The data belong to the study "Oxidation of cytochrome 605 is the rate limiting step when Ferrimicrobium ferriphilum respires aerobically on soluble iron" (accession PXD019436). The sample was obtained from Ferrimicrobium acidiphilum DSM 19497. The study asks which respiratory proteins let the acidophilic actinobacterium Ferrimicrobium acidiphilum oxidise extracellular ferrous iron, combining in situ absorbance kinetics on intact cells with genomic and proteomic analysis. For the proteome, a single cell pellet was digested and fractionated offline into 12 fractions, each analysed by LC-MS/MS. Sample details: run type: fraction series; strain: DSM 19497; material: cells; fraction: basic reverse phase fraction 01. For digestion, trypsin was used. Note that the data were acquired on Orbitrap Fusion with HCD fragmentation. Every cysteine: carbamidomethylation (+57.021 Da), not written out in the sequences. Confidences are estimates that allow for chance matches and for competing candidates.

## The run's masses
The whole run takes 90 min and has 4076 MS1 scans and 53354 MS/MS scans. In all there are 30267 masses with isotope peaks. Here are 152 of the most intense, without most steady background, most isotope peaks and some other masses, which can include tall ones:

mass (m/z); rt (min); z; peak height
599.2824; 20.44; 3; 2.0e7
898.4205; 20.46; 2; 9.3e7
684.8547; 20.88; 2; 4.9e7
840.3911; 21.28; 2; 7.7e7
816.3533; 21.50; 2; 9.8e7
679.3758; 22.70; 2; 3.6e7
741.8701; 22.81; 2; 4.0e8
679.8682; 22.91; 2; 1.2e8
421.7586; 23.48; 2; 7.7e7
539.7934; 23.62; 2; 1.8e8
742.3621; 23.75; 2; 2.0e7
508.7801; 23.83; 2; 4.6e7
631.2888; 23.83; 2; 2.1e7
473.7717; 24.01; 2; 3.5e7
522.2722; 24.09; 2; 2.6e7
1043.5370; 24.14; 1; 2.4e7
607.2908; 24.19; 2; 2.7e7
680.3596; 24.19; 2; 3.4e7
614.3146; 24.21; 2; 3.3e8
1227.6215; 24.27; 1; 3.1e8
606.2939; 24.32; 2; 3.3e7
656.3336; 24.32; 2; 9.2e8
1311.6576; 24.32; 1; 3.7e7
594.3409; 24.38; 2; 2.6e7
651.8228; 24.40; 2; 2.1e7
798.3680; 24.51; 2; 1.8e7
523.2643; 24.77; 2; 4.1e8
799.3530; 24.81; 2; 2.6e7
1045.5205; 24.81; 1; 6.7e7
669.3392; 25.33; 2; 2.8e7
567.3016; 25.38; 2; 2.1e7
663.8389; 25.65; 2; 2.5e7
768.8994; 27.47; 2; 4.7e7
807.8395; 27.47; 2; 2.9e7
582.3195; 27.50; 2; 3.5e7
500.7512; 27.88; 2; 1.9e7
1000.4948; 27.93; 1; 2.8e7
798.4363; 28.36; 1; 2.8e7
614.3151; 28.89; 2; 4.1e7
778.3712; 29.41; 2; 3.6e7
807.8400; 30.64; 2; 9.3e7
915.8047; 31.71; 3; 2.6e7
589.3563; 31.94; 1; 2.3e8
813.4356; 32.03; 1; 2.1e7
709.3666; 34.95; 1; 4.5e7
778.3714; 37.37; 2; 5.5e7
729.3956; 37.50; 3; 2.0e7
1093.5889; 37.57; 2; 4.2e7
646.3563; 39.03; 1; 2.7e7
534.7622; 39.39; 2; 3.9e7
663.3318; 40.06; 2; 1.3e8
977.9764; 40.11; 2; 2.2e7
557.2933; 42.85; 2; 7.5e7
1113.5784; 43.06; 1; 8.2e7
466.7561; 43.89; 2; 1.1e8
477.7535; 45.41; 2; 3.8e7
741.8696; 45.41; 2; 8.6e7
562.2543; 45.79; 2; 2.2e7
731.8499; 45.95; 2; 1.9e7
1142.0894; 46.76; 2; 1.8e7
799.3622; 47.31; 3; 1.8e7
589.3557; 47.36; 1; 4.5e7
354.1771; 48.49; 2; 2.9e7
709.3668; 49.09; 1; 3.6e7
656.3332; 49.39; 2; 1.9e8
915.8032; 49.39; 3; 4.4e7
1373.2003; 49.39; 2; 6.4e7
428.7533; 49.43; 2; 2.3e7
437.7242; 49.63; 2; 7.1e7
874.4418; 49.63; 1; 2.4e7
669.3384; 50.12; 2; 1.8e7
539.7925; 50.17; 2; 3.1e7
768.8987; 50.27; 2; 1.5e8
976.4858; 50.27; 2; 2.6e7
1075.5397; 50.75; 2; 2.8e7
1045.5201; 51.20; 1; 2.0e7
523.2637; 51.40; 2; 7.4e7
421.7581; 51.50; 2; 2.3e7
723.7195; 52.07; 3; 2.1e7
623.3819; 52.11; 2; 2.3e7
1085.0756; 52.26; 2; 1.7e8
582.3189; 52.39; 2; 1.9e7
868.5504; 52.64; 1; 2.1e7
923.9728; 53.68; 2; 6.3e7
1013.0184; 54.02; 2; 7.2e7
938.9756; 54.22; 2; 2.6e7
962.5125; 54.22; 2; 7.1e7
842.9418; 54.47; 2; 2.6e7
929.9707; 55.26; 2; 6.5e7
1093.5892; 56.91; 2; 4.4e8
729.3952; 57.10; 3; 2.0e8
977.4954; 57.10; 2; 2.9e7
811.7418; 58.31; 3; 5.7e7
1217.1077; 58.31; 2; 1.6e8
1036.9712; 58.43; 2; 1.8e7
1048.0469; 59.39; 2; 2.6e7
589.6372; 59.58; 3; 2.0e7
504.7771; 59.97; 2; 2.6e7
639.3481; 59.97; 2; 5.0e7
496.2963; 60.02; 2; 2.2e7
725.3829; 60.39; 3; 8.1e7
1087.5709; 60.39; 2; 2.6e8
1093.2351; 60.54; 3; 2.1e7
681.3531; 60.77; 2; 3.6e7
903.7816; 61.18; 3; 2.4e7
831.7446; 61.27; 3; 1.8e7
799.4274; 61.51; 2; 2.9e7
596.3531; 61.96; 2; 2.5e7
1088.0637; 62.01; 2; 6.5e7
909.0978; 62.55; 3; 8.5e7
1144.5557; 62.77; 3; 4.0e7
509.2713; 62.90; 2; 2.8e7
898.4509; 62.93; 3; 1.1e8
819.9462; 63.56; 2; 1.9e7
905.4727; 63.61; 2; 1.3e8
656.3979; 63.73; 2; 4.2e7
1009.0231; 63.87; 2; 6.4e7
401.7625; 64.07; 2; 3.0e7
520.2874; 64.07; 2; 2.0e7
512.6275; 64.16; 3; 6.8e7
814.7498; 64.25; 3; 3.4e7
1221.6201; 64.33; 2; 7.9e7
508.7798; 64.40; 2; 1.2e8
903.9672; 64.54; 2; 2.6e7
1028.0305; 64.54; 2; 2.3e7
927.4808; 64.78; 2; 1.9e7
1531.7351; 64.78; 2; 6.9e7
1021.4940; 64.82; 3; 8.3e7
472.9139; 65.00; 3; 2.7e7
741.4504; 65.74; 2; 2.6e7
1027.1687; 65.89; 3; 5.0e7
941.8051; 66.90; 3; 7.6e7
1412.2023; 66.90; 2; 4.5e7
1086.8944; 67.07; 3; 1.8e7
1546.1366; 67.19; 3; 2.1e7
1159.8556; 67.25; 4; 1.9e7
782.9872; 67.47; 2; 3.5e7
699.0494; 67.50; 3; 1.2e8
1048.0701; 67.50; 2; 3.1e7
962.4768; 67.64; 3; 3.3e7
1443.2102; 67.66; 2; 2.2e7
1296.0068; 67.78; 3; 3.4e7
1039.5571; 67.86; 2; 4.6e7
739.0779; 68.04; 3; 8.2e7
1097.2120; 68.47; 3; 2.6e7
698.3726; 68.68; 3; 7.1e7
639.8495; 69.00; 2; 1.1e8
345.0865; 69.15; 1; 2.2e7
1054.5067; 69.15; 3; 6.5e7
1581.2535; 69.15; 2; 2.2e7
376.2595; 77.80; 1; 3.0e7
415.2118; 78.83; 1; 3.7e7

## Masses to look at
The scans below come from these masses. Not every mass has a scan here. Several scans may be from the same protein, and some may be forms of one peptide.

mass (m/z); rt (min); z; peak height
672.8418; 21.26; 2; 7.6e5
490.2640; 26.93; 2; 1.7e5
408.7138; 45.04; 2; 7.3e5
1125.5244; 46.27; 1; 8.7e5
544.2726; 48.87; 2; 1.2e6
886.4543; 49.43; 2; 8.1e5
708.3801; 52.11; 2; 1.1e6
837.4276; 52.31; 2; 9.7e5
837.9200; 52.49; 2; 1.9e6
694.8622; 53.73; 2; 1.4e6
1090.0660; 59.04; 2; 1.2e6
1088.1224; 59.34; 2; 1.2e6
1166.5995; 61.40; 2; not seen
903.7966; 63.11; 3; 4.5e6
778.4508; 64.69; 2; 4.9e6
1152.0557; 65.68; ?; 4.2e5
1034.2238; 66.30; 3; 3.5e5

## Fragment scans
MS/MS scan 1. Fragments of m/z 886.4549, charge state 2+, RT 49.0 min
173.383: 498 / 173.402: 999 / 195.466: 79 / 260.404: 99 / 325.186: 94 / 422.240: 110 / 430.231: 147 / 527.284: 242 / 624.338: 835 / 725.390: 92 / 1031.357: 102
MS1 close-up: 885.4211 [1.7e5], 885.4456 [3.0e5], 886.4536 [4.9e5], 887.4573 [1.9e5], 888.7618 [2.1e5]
Likeliest peptide: FSGFGNPVQITPPPINS
ID confidence: 0.90
Source protein: Uncharacterized protein (FEAC_30370, A0A0D8FPM5)
Fragment matches: 430.231 = y4, 527.284 = y5, 624.338 = y6, 725.390 = y7, 325.186 = PVQ internal, 422.240 = PPIN internal

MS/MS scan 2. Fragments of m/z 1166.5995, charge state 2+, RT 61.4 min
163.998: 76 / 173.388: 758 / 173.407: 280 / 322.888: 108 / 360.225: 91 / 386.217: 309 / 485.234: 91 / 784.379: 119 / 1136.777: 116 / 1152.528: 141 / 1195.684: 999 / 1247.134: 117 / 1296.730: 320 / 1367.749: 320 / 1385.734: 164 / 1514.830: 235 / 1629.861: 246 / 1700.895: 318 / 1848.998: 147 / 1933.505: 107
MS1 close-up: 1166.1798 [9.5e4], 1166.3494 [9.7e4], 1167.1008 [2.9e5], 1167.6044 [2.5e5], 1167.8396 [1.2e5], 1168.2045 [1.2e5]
Likeliest peptide: GDQALFADFATPSTGIVAAIPNR
ID confidence: 0.90
Source protein: Ycf48-like protein (hcf1364, A0A0D8FQT2)
Fragment matches: 386.217 = y3, 1195.684 = y12, 1296.730 = y13, 1367.749 = y14, 1514.830 = y15, 1629.861 = y16, 1700.895 = y17, 485.234 = b5

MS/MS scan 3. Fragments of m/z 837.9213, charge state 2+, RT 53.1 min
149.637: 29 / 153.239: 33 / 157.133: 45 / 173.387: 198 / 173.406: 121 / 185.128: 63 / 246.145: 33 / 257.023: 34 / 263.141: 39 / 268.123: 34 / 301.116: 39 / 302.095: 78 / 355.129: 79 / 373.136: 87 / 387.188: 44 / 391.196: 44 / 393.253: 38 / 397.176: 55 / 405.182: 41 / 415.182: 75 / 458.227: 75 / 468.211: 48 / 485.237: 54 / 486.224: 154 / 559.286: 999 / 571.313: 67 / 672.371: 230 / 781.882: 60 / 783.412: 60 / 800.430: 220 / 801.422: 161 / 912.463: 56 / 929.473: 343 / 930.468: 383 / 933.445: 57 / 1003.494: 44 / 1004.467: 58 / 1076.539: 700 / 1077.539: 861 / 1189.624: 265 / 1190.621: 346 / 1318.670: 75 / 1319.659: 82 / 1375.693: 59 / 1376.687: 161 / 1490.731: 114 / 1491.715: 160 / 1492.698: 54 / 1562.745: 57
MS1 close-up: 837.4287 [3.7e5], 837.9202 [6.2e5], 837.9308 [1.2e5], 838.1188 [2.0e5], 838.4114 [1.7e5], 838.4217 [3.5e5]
Likeliest peptide: IANGEIFEQ[Deamidated]IPASER
ID confidence: 0.85
Could also be: IAN[Deamidated]GEIFEQIPASER (0.05)
The site of the modification is ambiguous.
Source protein: Lipoprotein LprG (FEAC_11590, A0A0D8FUR9)
Fragment matches (first sequence): 391.196 = y3, 559.286 = y5, 672.371 = y6, 801.422 = y7, 930.468 = y8, 1077.539 = y9, 1190.621 = y10, 1319.659 = y11, 1376.687 = y12, 1490.731 = y13, 185.128 = b2, 485.237 = b5, 1003.494 = b9, 783.412 = y7-H2O, 912.463 = y8-H2O, 468.211 = b5-NH3, 157.133 = a2, 301.116 = NGE internal

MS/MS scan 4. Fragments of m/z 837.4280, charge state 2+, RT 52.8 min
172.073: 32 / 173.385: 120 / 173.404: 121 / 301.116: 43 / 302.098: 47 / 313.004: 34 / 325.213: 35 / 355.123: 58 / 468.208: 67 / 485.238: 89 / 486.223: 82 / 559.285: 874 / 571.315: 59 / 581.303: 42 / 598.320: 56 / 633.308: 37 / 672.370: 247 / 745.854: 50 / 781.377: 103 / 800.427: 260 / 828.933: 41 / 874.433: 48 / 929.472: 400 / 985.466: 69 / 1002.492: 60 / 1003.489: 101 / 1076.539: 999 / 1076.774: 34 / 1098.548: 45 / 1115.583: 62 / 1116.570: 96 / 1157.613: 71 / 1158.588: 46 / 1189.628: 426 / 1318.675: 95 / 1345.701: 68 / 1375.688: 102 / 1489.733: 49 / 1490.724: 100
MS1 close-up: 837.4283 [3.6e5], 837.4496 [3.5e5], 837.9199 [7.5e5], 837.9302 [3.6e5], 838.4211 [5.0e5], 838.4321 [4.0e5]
Compared with scan 3, this peptide measures about 0.99 Da lighter. The peaks in common include scan 3's b5, y5 and y6. Shifted by that mass: scan 3's b9 to 1002.492, y7 to 800.427, y8 to 929.472, y9 to 1076.539, y10 to 1189.628.
Likeliest peptide: IANGEIFEQIPASER
ID confidence: 0.99
Source protein: Lipoprotein LprG (FEAC_11590, A0A0D8FUR9)
Fragment matches: 559.285 = y5, 672.370 = y6, 800.427 = y7, 929.472 = y8, 1076.539 = y9, 1189.628 = y10, 1318.675 = y11, 1375.688 = y12, 1489.733 = y13, 485.238 = b5, 598.320 = b6, 874.433 = b8, 1002.492 = b9, 1115.583 = b10, 468.208 = b5-NH3, 985.466 = b9-NH3, 1098.548 = b10-NH3, 172.073 = NG internal, 301.116 = NGE internal

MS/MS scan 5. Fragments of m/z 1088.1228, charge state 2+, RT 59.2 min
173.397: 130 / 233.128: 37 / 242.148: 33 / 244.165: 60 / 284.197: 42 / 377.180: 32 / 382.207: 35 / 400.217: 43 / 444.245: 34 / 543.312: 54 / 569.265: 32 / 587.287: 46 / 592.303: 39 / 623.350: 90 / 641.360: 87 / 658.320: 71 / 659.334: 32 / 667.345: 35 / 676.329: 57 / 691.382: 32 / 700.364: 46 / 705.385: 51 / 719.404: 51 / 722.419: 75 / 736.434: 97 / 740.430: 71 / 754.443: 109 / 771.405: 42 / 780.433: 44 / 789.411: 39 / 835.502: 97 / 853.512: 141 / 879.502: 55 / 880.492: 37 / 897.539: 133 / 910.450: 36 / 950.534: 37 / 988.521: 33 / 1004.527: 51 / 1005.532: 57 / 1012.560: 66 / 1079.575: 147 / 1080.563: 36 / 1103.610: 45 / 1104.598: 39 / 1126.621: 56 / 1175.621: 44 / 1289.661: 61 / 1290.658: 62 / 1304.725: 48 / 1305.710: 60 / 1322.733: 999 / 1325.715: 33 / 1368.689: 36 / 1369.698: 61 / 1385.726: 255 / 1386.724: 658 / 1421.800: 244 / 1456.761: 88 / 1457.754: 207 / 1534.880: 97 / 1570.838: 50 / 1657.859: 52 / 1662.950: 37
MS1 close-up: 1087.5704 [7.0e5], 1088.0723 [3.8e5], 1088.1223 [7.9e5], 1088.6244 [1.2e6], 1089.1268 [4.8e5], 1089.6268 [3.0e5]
Likeliest peptide: LGLAGTQIVPVNN[Deamidated]GALIVAEPK
ID confidence: 0.98
Source protein: Uncharacterized protein (FEAC_30370, A0A0D8FPM5)
Fragment matches: 244.165 = y2, 444.245 = y4, 543.312 = y5, 897.539 = y9, 1012.560 = y10, 1126.621 = y11, 1322.733 = y13, 1421.800 = y14, 1534.880 = y15, 1662.950 = y16, 284.197 = b3, 641.360 = b7, 754.443 = b8, 853.512 = b9, 1304.725 = y13-H2O, 1305.710 = y13-NH3, 623.350 = b7-H2O, 736.434 = b8-H2O, 835.502 = b9-H2O, 242.148 = QI internal, 400.217 = GTQI internal

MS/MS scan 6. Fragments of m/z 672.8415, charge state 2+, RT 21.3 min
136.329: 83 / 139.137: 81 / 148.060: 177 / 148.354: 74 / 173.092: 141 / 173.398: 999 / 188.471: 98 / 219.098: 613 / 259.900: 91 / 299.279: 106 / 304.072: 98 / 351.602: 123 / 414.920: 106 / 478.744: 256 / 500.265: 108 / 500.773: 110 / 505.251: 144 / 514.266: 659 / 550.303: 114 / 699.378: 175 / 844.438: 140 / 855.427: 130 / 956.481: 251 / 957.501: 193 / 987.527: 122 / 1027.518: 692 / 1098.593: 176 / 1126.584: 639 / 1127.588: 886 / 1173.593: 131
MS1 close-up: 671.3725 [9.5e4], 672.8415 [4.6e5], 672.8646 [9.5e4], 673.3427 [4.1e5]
Likeliest peptide: ATGEALRQEAVAE
ID confidence: 0.99
Source protein: ATP synthase subunit b (atpF, A0A0D8FWR0)
Fragment matches: 148.060 = y1, 219.098 = y2, 173.092 = b2, 699.378 = b7, 956.481 = b9, 478.744 = b9++, 1027.518 = b10, 514.266 = b10++, 1126.584 = b11, 1098.593 = a11, 1127.588 = b11 13C

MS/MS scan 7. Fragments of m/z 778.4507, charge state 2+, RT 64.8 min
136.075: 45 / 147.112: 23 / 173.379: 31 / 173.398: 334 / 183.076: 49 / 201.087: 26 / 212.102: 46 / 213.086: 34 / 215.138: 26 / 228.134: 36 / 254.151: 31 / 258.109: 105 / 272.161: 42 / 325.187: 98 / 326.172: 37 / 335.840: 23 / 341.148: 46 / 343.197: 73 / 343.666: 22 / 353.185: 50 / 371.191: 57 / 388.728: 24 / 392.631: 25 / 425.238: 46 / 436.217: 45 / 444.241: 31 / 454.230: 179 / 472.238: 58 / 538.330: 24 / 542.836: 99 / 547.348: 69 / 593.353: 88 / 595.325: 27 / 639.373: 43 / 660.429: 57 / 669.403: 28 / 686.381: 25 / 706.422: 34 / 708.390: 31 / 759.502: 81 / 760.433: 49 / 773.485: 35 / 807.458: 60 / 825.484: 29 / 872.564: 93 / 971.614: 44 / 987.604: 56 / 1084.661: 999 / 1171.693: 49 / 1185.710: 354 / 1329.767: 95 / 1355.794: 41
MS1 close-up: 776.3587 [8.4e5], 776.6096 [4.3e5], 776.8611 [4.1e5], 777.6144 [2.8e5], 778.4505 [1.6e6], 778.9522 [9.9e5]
Likeliest peptide: EAGLTPDIVLTSVLK
ID confidence: 0.99
Source protein: 2,3-bisphosphoglycerate-dependent phosphoglycerate mutase (gpmA, A0A0D8FVC7)
Fragment matches: 147.112 = y1, 547.348 = y5, 660.429 = y6, 759.502 = y7, 872.564 = y8, 987.604 = y9, 1084.661 = y10, 542.836 = y10++, 1185.710 = y11, 593.353 = y11++, 1355.794 = y13, 201.087 = b2, 258.109 = b3, 371.191 = b4, 472.238 = b5, 669.403 = y13-H2O++, 183.076 = b2-H2O, 353.185 = b4-H2O, 454.230 = b5-H2O, 343.197 = a4, 213.086 = PD internal, 215.138 = LT internal, 254.151 = GLT-H2O internal, 272.161 = GLT internal, 326.172 = PDI internal, 425.238 = PDIV internal, 639.373 = PDIVLT internal

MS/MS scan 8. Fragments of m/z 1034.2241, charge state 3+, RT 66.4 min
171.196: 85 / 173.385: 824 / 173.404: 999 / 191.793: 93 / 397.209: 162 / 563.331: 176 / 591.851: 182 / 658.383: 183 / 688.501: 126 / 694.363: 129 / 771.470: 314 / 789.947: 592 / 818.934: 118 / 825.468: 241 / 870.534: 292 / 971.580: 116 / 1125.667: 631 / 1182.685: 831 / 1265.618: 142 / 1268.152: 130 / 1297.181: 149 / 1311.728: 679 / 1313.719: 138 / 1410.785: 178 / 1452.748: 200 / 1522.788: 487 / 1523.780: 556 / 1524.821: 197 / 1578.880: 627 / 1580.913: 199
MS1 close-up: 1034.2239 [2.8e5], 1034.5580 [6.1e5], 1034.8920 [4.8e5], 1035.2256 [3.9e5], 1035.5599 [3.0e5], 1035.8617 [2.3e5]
Likeliest peptide: ILKEEGYIDGFSVAPAVEGPGTVLEIQLR
ID confidence: 0.90
Source protein: Small ribosomal subunit protein uS8 (rpsH, A0A0D8FX57)
Fragment matches: 658.383 = y5, 771.470 = y6, 870.534 = y7, 971.580 = y8, 1125.667 = y10, 563.331 = y10++, 1182.685 = y11, 591.851 = y11++, 1311.728 = y12, 1410.785 = y13, 1578.880 = y15, 789.947 = y15++, 825.468 = y16++, 1265.618 = b11, 1522.788 = b14, 397.209 = PAVE internal, 1523.780 = b14 13C

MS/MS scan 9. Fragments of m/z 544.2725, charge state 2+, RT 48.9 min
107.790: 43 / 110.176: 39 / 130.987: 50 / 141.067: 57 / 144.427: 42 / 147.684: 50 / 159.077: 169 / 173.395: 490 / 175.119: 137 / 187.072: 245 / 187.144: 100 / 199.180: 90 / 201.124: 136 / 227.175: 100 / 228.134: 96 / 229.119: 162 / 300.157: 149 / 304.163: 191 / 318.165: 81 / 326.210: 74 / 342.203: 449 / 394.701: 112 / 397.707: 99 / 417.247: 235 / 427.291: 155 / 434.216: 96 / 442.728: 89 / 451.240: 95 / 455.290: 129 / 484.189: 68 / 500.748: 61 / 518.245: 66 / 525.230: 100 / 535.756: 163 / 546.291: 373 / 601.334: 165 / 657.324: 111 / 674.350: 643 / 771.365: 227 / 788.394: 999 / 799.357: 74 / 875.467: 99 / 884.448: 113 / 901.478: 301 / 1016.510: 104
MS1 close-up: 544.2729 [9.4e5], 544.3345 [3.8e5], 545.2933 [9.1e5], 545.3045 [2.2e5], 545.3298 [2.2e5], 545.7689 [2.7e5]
Likeliest peptide: ADLNQELER
ID confidence: 0.99
Source protein: Uncharacterized protein (FEAC_09580, A0A0D8FVX7)
Fragment matches: 175.119 = y1, 304.163 = y2, 417.247 = y3, 546.291 = y4, 674.350 = y5, 788.394 = y6, 394.701 = y6++, 901.478 = y7, 451.240 = y7++, 1016.510 = y8, 187.072 = b2, 300.157 = b3, 657.324 = y5-NH3, 771.365 = y6-NH3, 884.448 = y7-NH3, 442.728 = y7-NH3++, 525.230 = b5-NH3, 159.077 = a2, 535.756 = p-NH3++, 201.124 = DL-CO internal, 228.134 = LN internal, 229.119 = DL internal

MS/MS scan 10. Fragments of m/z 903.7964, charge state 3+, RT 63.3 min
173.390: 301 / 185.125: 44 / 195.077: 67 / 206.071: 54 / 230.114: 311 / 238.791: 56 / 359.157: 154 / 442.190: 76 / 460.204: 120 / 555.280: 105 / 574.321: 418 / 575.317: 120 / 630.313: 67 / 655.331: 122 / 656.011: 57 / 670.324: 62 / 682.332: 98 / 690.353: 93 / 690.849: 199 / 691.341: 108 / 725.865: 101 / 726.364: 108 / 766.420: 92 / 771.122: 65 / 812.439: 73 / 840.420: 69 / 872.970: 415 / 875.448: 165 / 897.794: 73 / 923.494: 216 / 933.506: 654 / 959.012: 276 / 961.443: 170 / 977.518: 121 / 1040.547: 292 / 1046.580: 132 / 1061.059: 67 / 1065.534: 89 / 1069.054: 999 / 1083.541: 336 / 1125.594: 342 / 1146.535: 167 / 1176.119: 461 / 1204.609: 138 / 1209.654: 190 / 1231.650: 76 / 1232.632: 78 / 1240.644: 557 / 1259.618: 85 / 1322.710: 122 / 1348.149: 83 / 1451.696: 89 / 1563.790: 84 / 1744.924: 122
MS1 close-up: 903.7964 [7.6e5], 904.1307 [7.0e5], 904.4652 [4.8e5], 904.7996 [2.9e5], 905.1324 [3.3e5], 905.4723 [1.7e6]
Likeliest peptide: TQETLGYATPSTHLYLPYVPTAGTK
ID confidence: 0.99
Source protein: IgGFc-binding protein N-terminal domain-containing protein (FEAC_00790, A0A0D8FYY6)
Fragment matches: 574.321 = y6, 933.506 = y9, 1046.580 = y10, 1209.654 = y11, 1744.924 = y16, 872.970 = y16++, 923.494 = y17++, 959.012 = y18++, 1040.547 = y19++, 1069.054 = y20++, 1125.594 = y21++, 1176.119 = y22++, 1240.644 = y23++, 230.114 = b2, 359.157 = b3, 460.204 = b4, 630.313 = b6, 442.190 = b4-H2O, 555.280 = b5-H2O, 897.794 = p-H2O+++

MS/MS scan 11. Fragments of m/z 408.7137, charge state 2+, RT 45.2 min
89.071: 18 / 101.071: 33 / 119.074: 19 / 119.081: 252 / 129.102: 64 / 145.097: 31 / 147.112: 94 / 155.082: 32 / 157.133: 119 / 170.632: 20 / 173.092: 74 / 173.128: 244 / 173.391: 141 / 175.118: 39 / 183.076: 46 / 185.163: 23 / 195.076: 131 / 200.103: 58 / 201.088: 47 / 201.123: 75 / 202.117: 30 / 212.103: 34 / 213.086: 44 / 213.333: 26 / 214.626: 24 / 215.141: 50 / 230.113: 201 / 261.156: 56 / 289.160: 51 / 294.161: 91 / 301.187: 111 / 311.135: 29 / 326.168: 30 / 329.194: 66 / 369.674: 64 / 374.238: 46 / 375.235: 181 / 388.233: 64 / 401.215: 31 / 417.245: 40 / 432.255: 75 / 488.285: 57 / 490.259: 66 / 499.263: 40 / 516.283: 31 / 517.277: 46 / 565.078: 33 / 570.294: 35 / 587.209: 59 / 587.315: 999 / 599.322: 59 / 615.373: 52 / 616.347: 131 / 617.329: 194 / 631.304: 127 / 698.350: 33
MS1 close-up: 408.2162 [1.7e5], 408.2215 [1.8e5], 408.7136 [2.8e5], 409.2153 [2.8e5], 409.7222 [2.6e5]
Likeliest peptide: TQPDLSR
ID confidence: 0.65
Source protein: Uncharacterized protein (FEAC_30370, A0A0D8FPM5), if the peptide is right
Fragment matches: 175.118 = y1, 375.235 = y3, 490.259 = y4, 587.315 = y5, 294.161 = y5++, 230.113 = b2, 570.294 = y5-NH3, 698.350 = y6-NH3, 212.103 = b2-H2O, 213.086 = b2-NH3, 202.117 = a2, 101.071 = Q immonium

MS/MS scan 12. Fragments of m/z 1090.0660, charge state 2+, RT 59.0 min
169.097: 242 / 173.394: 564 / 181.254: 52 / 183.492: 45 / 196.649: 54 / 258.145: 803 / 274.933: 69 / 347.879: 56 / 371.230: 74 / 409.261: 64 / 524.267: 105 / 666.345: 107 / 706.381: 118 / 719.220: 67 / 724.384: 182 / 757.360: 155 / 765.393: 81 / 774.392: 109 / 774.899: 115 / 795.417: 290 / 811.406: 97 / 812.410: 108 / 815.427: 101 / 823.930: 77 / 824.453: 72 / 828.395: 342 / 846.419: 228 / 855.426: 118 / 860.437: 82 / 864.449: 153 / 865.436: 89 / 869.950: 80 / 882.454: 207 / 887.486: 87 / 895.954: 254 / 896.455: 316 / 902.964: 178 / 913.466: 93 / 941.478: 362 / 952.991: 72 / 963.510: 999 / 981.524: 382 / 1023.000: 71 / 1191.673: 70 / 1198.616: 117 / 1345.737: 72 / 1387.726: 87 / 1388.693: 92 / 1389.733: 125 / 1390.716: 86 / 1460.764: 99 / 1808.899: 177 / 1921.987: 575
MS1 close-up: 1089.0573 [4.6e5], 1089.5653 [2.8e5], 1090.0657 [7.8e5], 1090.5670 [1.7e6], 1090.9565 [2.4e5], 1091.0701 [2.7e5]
Likeliest peptide: LAHAMTVASVPLTEGCVAIPAA
ID confidence: 0.90
Source protein: IgGFc-binding protein N-terminal domain-containing protein (FEAC_00790, A0A0D8FYY6)
Fragment matches: 258.145 = y3, 371.230 = y4, 1198.616 = y12, 524.267 = b5, 724.384 = b7, 795.417 = b8, 882.454 = b9, 981.524 = b10, 1191.673 = b12, 1808.899 = b18, 1921.987 = b19, 706.381 = b7-H2O, 864.449 = b9-H2O, 963.510 = b10-H2O, 1460.764 = b15-H2O, 860.437 = b17-H2O++, 895.954 = b18-H2O++, 169.097 = PA internal, 896.455 = b18-H2O++ 13C

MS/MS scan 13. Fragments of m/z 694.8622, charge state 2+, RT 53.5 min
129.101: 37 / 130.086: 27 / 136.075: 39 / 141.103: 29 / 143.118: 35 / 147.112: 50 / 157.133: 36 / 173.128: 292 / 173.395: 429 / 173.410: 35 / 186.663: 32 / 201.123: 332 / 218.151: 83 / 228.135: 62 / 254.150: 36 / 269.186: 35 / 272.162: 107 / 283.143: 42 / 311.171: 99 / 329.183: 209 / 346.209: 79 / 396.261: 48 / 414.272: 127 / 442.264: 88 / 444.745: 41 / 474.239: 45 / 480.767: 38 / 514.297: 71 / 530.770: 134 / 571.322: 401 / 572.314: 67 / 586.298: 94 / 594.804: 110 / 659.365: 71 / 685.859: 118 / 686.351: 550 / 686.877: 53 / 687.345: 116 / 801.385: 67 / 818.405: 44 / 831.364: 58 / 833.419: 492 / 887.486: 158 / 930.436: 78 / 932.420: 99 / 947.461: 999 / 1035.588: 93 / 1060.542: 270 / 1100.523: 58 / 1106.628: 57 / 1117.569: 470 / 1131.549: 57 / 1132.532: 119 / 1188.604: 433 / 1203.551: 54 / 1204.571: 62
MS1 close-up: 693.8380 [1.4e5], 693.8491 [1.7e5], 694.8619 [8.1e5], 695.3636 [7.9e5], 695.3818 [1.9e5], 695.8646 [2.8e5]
Likeliest peptide: SLAGLNFDGPAQAK
ID confidence: 0.99
Source protein: Lipoprotein LprG (FEAC_11590, A0A0D8FUR9)
Fragment matches: 147.112 = y1, 218.151 = y2, 346.209 = y3, 514.297 = y5, 571.322 = y6, 686.351 = y7, 833.419 = y8, 947.461 = y9, 474.239 = y9++, 1060.542 = y10, 530.770 = y10++, 1117.569 = y11, 1188.604 = y12, 594.804 = y12++, 201.123 = b2, 272.162 = b3, 329.183 = b4, 442.264 = b5, 818.405 = b8, 129.101 = y1-H2O, 130.086 = y1-NH3, 930.436 = y9-NH3, 586.298 = y12-NH3++, 254.150 = b3-H2O, 311.171 = b4-H2O, 801.385 = b8-NH3, 173.128 = a2, 414.272 = a5, 685.859 = p-H2O++, 228.135 = LN internal

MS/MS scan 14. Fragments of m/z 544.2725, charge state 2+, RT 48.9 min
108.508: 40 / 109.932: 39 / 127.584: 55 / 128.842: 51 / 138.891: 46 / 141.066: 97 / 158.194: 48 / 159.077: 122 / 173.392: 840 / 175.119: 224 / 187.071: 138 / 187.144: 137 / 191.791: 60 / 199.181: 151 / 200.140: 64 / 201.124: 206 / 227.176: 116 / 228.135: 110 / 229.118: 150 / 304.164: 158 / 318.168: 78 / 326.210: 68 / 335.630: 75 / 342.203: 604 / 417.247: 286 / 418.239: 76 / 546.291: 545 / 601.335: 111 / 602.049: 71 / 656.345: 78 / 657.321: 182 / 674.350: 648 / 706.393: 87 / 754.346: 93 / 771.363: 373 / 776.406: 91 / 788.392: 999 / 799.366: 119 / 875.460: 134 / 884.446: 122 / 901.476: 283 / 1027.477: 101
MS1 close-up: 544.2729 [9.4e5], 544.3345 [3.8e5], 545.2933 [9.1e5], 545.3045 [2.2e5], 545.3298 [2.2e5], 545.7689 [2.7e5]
Same precursor as scan 9 and at about the same time. The peaks in common include scan 9's b2, y1, y2, y3, y4, y5, y6 and y7.
Likeliest peptide: ADLNQELER
ID confidence: 0.99
Source protein: Uncharacterized protein (FEAC_09580, A0A0D8FVX7)
Fragment matches: 175.119 = y1, 304.164 = y2, 417.247 = y3, 546.291 = y4, 674.350 = y5, 788.392 = y6, 901.476 = y7, 187.071 = b2, 656.345 = y5-H2O, 657.321 = y5-NH3, 771.363 = y6-NH3, 884.446 = y7-NH3, 159.077 = a2, 200.140 = LN-CO internal, 201.124 = DL-CO internal, 228.135 = LN internal, 229.118 = DL internal

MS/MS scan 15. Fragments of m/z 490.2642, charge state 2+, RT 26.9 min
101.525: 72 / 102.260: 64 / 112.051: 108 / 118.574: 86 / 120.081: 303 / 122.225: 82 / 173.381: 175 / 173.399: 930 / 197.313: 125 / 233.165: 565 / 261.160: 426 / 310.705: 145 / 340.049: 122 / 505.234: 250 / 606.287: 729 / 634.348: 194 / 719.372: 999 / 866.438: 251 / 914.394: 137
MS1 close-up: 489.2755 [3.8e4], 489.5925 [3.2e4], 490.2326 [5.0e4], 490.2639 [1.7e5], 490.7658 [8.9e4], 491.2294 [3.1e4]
Likeliest peptide: LFLTTDGGR
ID confidence: 0.99
Source protein: Ycf48-like protein (hcf1364, A0A0D8FQT2)
Fragment matches: 505.234 = y5, 606.287 = y6, 719.372 = y7, 866.438 = y8, 261.160 = b2, 233.165 = a2, 120.081 = F immonium

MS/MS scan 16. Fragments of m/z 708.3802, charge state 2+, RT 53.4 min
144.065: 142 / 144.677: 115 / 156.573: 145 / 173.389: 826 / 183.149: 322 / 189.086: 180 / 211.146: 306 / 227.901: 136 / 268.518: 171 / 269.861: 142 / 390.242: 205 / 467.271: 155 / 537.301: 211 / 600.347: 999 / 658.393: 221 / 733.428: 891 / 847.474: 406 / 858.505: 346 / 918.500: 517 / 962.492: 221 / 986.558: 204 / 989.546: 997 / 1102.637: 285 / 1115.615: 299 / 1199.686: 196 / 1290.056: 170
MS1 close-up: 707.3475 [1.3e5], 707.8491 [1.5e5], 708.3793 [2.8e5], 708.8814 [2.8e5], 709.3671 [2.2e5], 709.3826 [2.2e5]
Likeliest peptide: DTPLAANPVFTAAK
ID confidence: 0.99
Source protein: Uncharacterized protein (FEAC_30370, A0A0D8FPM5)
Fragment matches: 390.242 = y4, 537.301 = y5, 733.428 = y7, 847.474 = y8, 918.500 = y9, 989.546 = y10, 1102.637 = y11, 1199.686 = y12, 600.347 = y12++, 189.086 = a2, 183.149 = PL-CO internal, 211.146 = PL internal

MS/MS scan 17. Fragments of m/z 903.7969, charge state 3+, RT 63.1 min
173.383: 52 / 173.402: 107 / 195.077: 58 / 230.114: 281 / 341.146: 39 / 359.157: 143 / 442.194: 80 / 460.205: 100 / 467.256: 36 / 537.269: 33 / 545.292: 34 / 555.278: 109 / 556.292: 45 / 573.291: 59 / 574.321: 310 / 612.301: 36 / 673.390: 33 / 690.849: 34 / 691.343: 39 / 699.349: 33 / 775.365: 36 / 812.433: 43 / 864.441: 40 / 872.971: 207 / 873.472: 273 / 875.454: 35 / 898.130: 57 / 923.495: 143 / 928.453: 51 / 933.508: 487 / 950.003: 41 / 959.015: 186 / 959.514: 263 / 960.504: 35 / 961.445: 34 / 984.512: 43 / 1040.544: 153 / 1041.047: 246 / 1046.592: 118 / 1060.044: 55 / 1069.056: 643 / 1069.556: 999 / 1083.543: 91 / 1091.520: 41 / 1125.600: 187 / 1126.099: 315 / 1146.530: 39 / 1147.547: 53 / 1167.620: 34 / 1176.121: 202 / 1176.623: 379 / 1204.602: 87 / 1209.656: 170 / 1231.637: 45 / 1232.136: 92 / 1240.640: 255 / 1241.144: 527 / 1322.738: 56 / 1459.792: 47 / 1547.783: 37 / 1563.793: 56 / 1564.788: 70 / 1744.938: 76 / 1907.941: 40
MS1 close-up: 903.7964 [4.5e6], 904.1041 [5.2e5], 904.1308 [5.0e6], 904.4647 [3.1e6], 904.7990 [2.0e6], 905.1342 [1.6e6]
The same precursor as scan 10 and at about the same time. Recurring here: scan 10's y16++, y17++, y18++, y19++, y20++, y21++, y22++ and y23++.
Likeliest peptide: TQETLGYATPSTHLYLPYVPTAGTK
ID confidence: 0.99
Source protein: IgGFc-binding protein N-terminal domain-containing protein (FEAC_00790, A0A0D8FYY6)
Fragment matches: 574.321 = y6, 673.390 = y7, 933.508 = y9, 467.256 = y9++, 1046.592 = y10, 1209.656 = y11, 1322.738 = y12, 1459.792 = y13, 1744.938 = y16, 872.971 = y16++, 923.495 = y17++, 959.015 = y18++, 1040.544 = y19++, 1069.056 = y20++, 1125.600 = y21++, 1176.121 = y22++, 1240.640 = y23++, 230.114 = b2, 359.157 = b3, 460.205 = b4, 573.291 = b5, 950.003 = y18-H2O++, 1060.044 = y20-H2O++, 1167.620 = y22-NH3++, 1232.136 = y23-NH3++, 341.146 = b3-H2O, 442.194 = b4-H2O, 555.278 = b5-H2O, 612.301 = b6-H2O, 775.365 = b7-H2O, 545.292 = a5, 898.130 = p-NH3+++, 537.269 = YLPY internal, 699.349 = PSTHLY internal, 873.472 = y16++ 13C, 959.514 = y18++ 13C, 1041.047 = y19++ 13C, 1069.556 = y20++ 13C, 1126.099 = y21++ 13C, 1176.623 = y22++ 13C, 1241.144 = y23++ 13C

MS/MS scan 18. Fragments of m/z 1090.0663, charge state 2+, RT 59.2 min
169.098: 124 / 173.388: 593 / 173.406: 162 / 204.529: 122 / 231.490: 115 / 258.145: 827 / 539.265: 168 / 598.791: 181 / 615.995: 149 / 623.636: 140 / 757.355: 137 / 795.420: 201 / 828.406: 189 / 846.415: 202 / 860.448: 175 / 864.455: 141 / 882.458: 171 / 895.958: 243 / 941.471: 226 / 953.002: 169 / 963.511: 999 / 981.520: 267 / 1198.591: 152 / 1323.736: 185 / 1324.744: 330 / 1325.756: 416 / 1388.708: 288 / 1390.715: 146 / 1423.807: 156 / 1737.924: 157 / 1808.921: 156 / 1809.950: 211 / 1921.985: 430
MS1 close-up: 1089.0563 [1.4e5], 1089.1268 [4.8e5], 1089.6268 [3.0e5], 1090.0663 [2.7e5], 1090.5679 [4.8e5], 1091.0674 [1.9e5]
The same precursor as scan 12 and at about the same time. Shared peaks include that scan's b8, b9, b10, b18, b19 and y3.
Likeliest peptide: LAHAMTVASVPLTEGCVAIPAA
ID confidence: 0.60
Source protein: IgGFc-binding protein N-terminal domain-containing protein (FEAC_00790, A0A0D8FYY6), if the peptide is right
Fragment matches: 258.145 = y3, 795.420 = b8, 882.458 = b9, 981.520 = b10, 1808.921 = b18, 1921.985 = b19, 864.455 = b9-H2O, 963.511 = b10-H2O, 860.448 = b17-H2O++, 895.958 = b18-H2O++, 169.098 = PA internal

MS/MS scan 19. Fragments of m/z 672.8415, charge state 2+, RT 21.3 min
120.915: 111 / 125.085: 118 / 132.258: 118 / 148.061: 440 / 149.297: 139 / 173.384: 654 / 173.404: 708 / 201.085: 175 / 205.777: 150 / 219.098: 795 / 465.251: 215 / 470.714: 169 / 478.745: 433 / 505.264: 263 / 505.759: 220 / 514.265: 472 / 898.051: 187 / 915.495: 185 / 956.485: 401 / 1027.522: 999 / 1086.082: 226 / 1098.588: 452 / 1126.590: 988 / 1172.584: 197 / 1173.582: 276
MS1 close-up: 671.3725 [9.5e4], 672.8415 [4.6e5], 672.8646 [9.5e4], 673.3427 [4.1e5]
The same precursor as scan 6 and at about the same time. Shared peaks include that scan's b9, b9++, b10, b10++, b11, y1 and y2.
Likeliest peptide: ATGEALRQEAVAE
ID confidence: 0.99
Source protein: ATP synthase subunit b (atpF, A0A0D8FWR0)
Fragment matches: 148.061 = y1, 219.098 = y2, 915.495 = y8, 1172.584 = y11, 956.485 = b9, 478.745 = b9++, 1027.522 = b10, 514.265 = b10++, 1126.590 = b11, 201.085 = y2-H2O, 505.264 = b10-H2O++, 1173.582 = y11 13C

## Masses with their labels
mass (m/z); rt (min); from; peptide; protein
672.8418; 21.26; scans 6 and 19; ATGEALRQEAVAE; atpF
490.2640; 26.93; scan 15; LFLTTDGGR; Ycf48-like protein (A0A0D8FQT2)
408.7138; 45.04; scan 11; TQPDLSR (uncertain); Uncharacterized protein (A0A0D8FPM5), if the peptide is right
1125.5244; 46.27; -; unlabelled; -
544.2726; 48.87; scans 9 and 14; ADLNQELER; Uncharacterized protein (A0A0D8FVX7)
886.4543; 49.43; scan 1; FSGFGNPVQITPPPINS; Uncharacterized protein (A0A0D8FPM5)
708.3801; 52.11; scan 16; DTPLAANPVFTAAK; Uncharacterized protein (A0A0D8FPM5)
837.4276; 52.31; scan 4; IANGEIFEQIPASER; Lipoprotein LprG (A0A0D8FUR9)
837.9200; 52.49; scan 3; IANGEIFEQ[Deamidated]IPASER (site uncertain); Lipoprotein LprG (A0A0D8FUR9)
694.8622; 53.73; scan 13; SLAGLNFDGPAQAK; Lipoprotein LprG (A0A0D8FUR9)
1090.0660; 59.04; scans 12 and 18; LAHAMTVASVPLTEGCVAIPAA; IgGFc-binding protein N-terminal domain-containing protein (A0A0D8FYY6)
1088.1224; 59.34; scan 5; LGLAGTQIVPVNN[Deamidated]GALIVAEPK; Uncharacterized protein (A0A0D8FPM5)
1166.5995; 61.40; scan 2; GDQALFADFATPSTGIVAAIPNR; Ycf48-like protein (A0A0D8FQT2)
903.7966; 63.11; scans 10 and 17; TQETLGYATPSTHLYLPYVPTAGTK; IgGFc-binding protein N-terminal domain-containing protein (A0A0D8FYY6)
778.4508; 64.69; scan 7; EAGLTPDIVLTSVLK; gpmA
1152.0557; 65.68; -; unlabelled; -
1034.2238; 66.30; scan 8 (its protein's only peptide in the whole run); ILKEEGYIDGFSVAPAVEGPGTVLEIQLR; rpsH (rests on one peptide)

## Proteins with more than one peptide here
- Scans 1, 5 and 16: 3 peptides of Uncharacterized protein (FEAC_30370, A0A0D8FPM5). These scans cover residues 345-361, 380-393 and 397-418 of its 709 residues. Scan 11 may belong here too.
- Scans 2 and 15: 2 peptides of Ycf48-like protein (hcf1364, A0A0D8FQT2). These scans cover residues 441-463 and 564-572 of its 625 residues.
- Scans 3, 4 and 13: 2 peptides of Lipoprotein LprG (FEAC_11590, A0A0D8FUR9). These scans cover residues 113-127 and 217-230 of its 305 residues.
- Scans 10, 12 and 17: 2 peptides of IgGFc-binding protein N-terminal domain-containing protein (FEAC_00790, A0A0D8FYY6). These scans cover residues 222-246 and 415-436 of its 436 residues. Scan 18 may belong here too.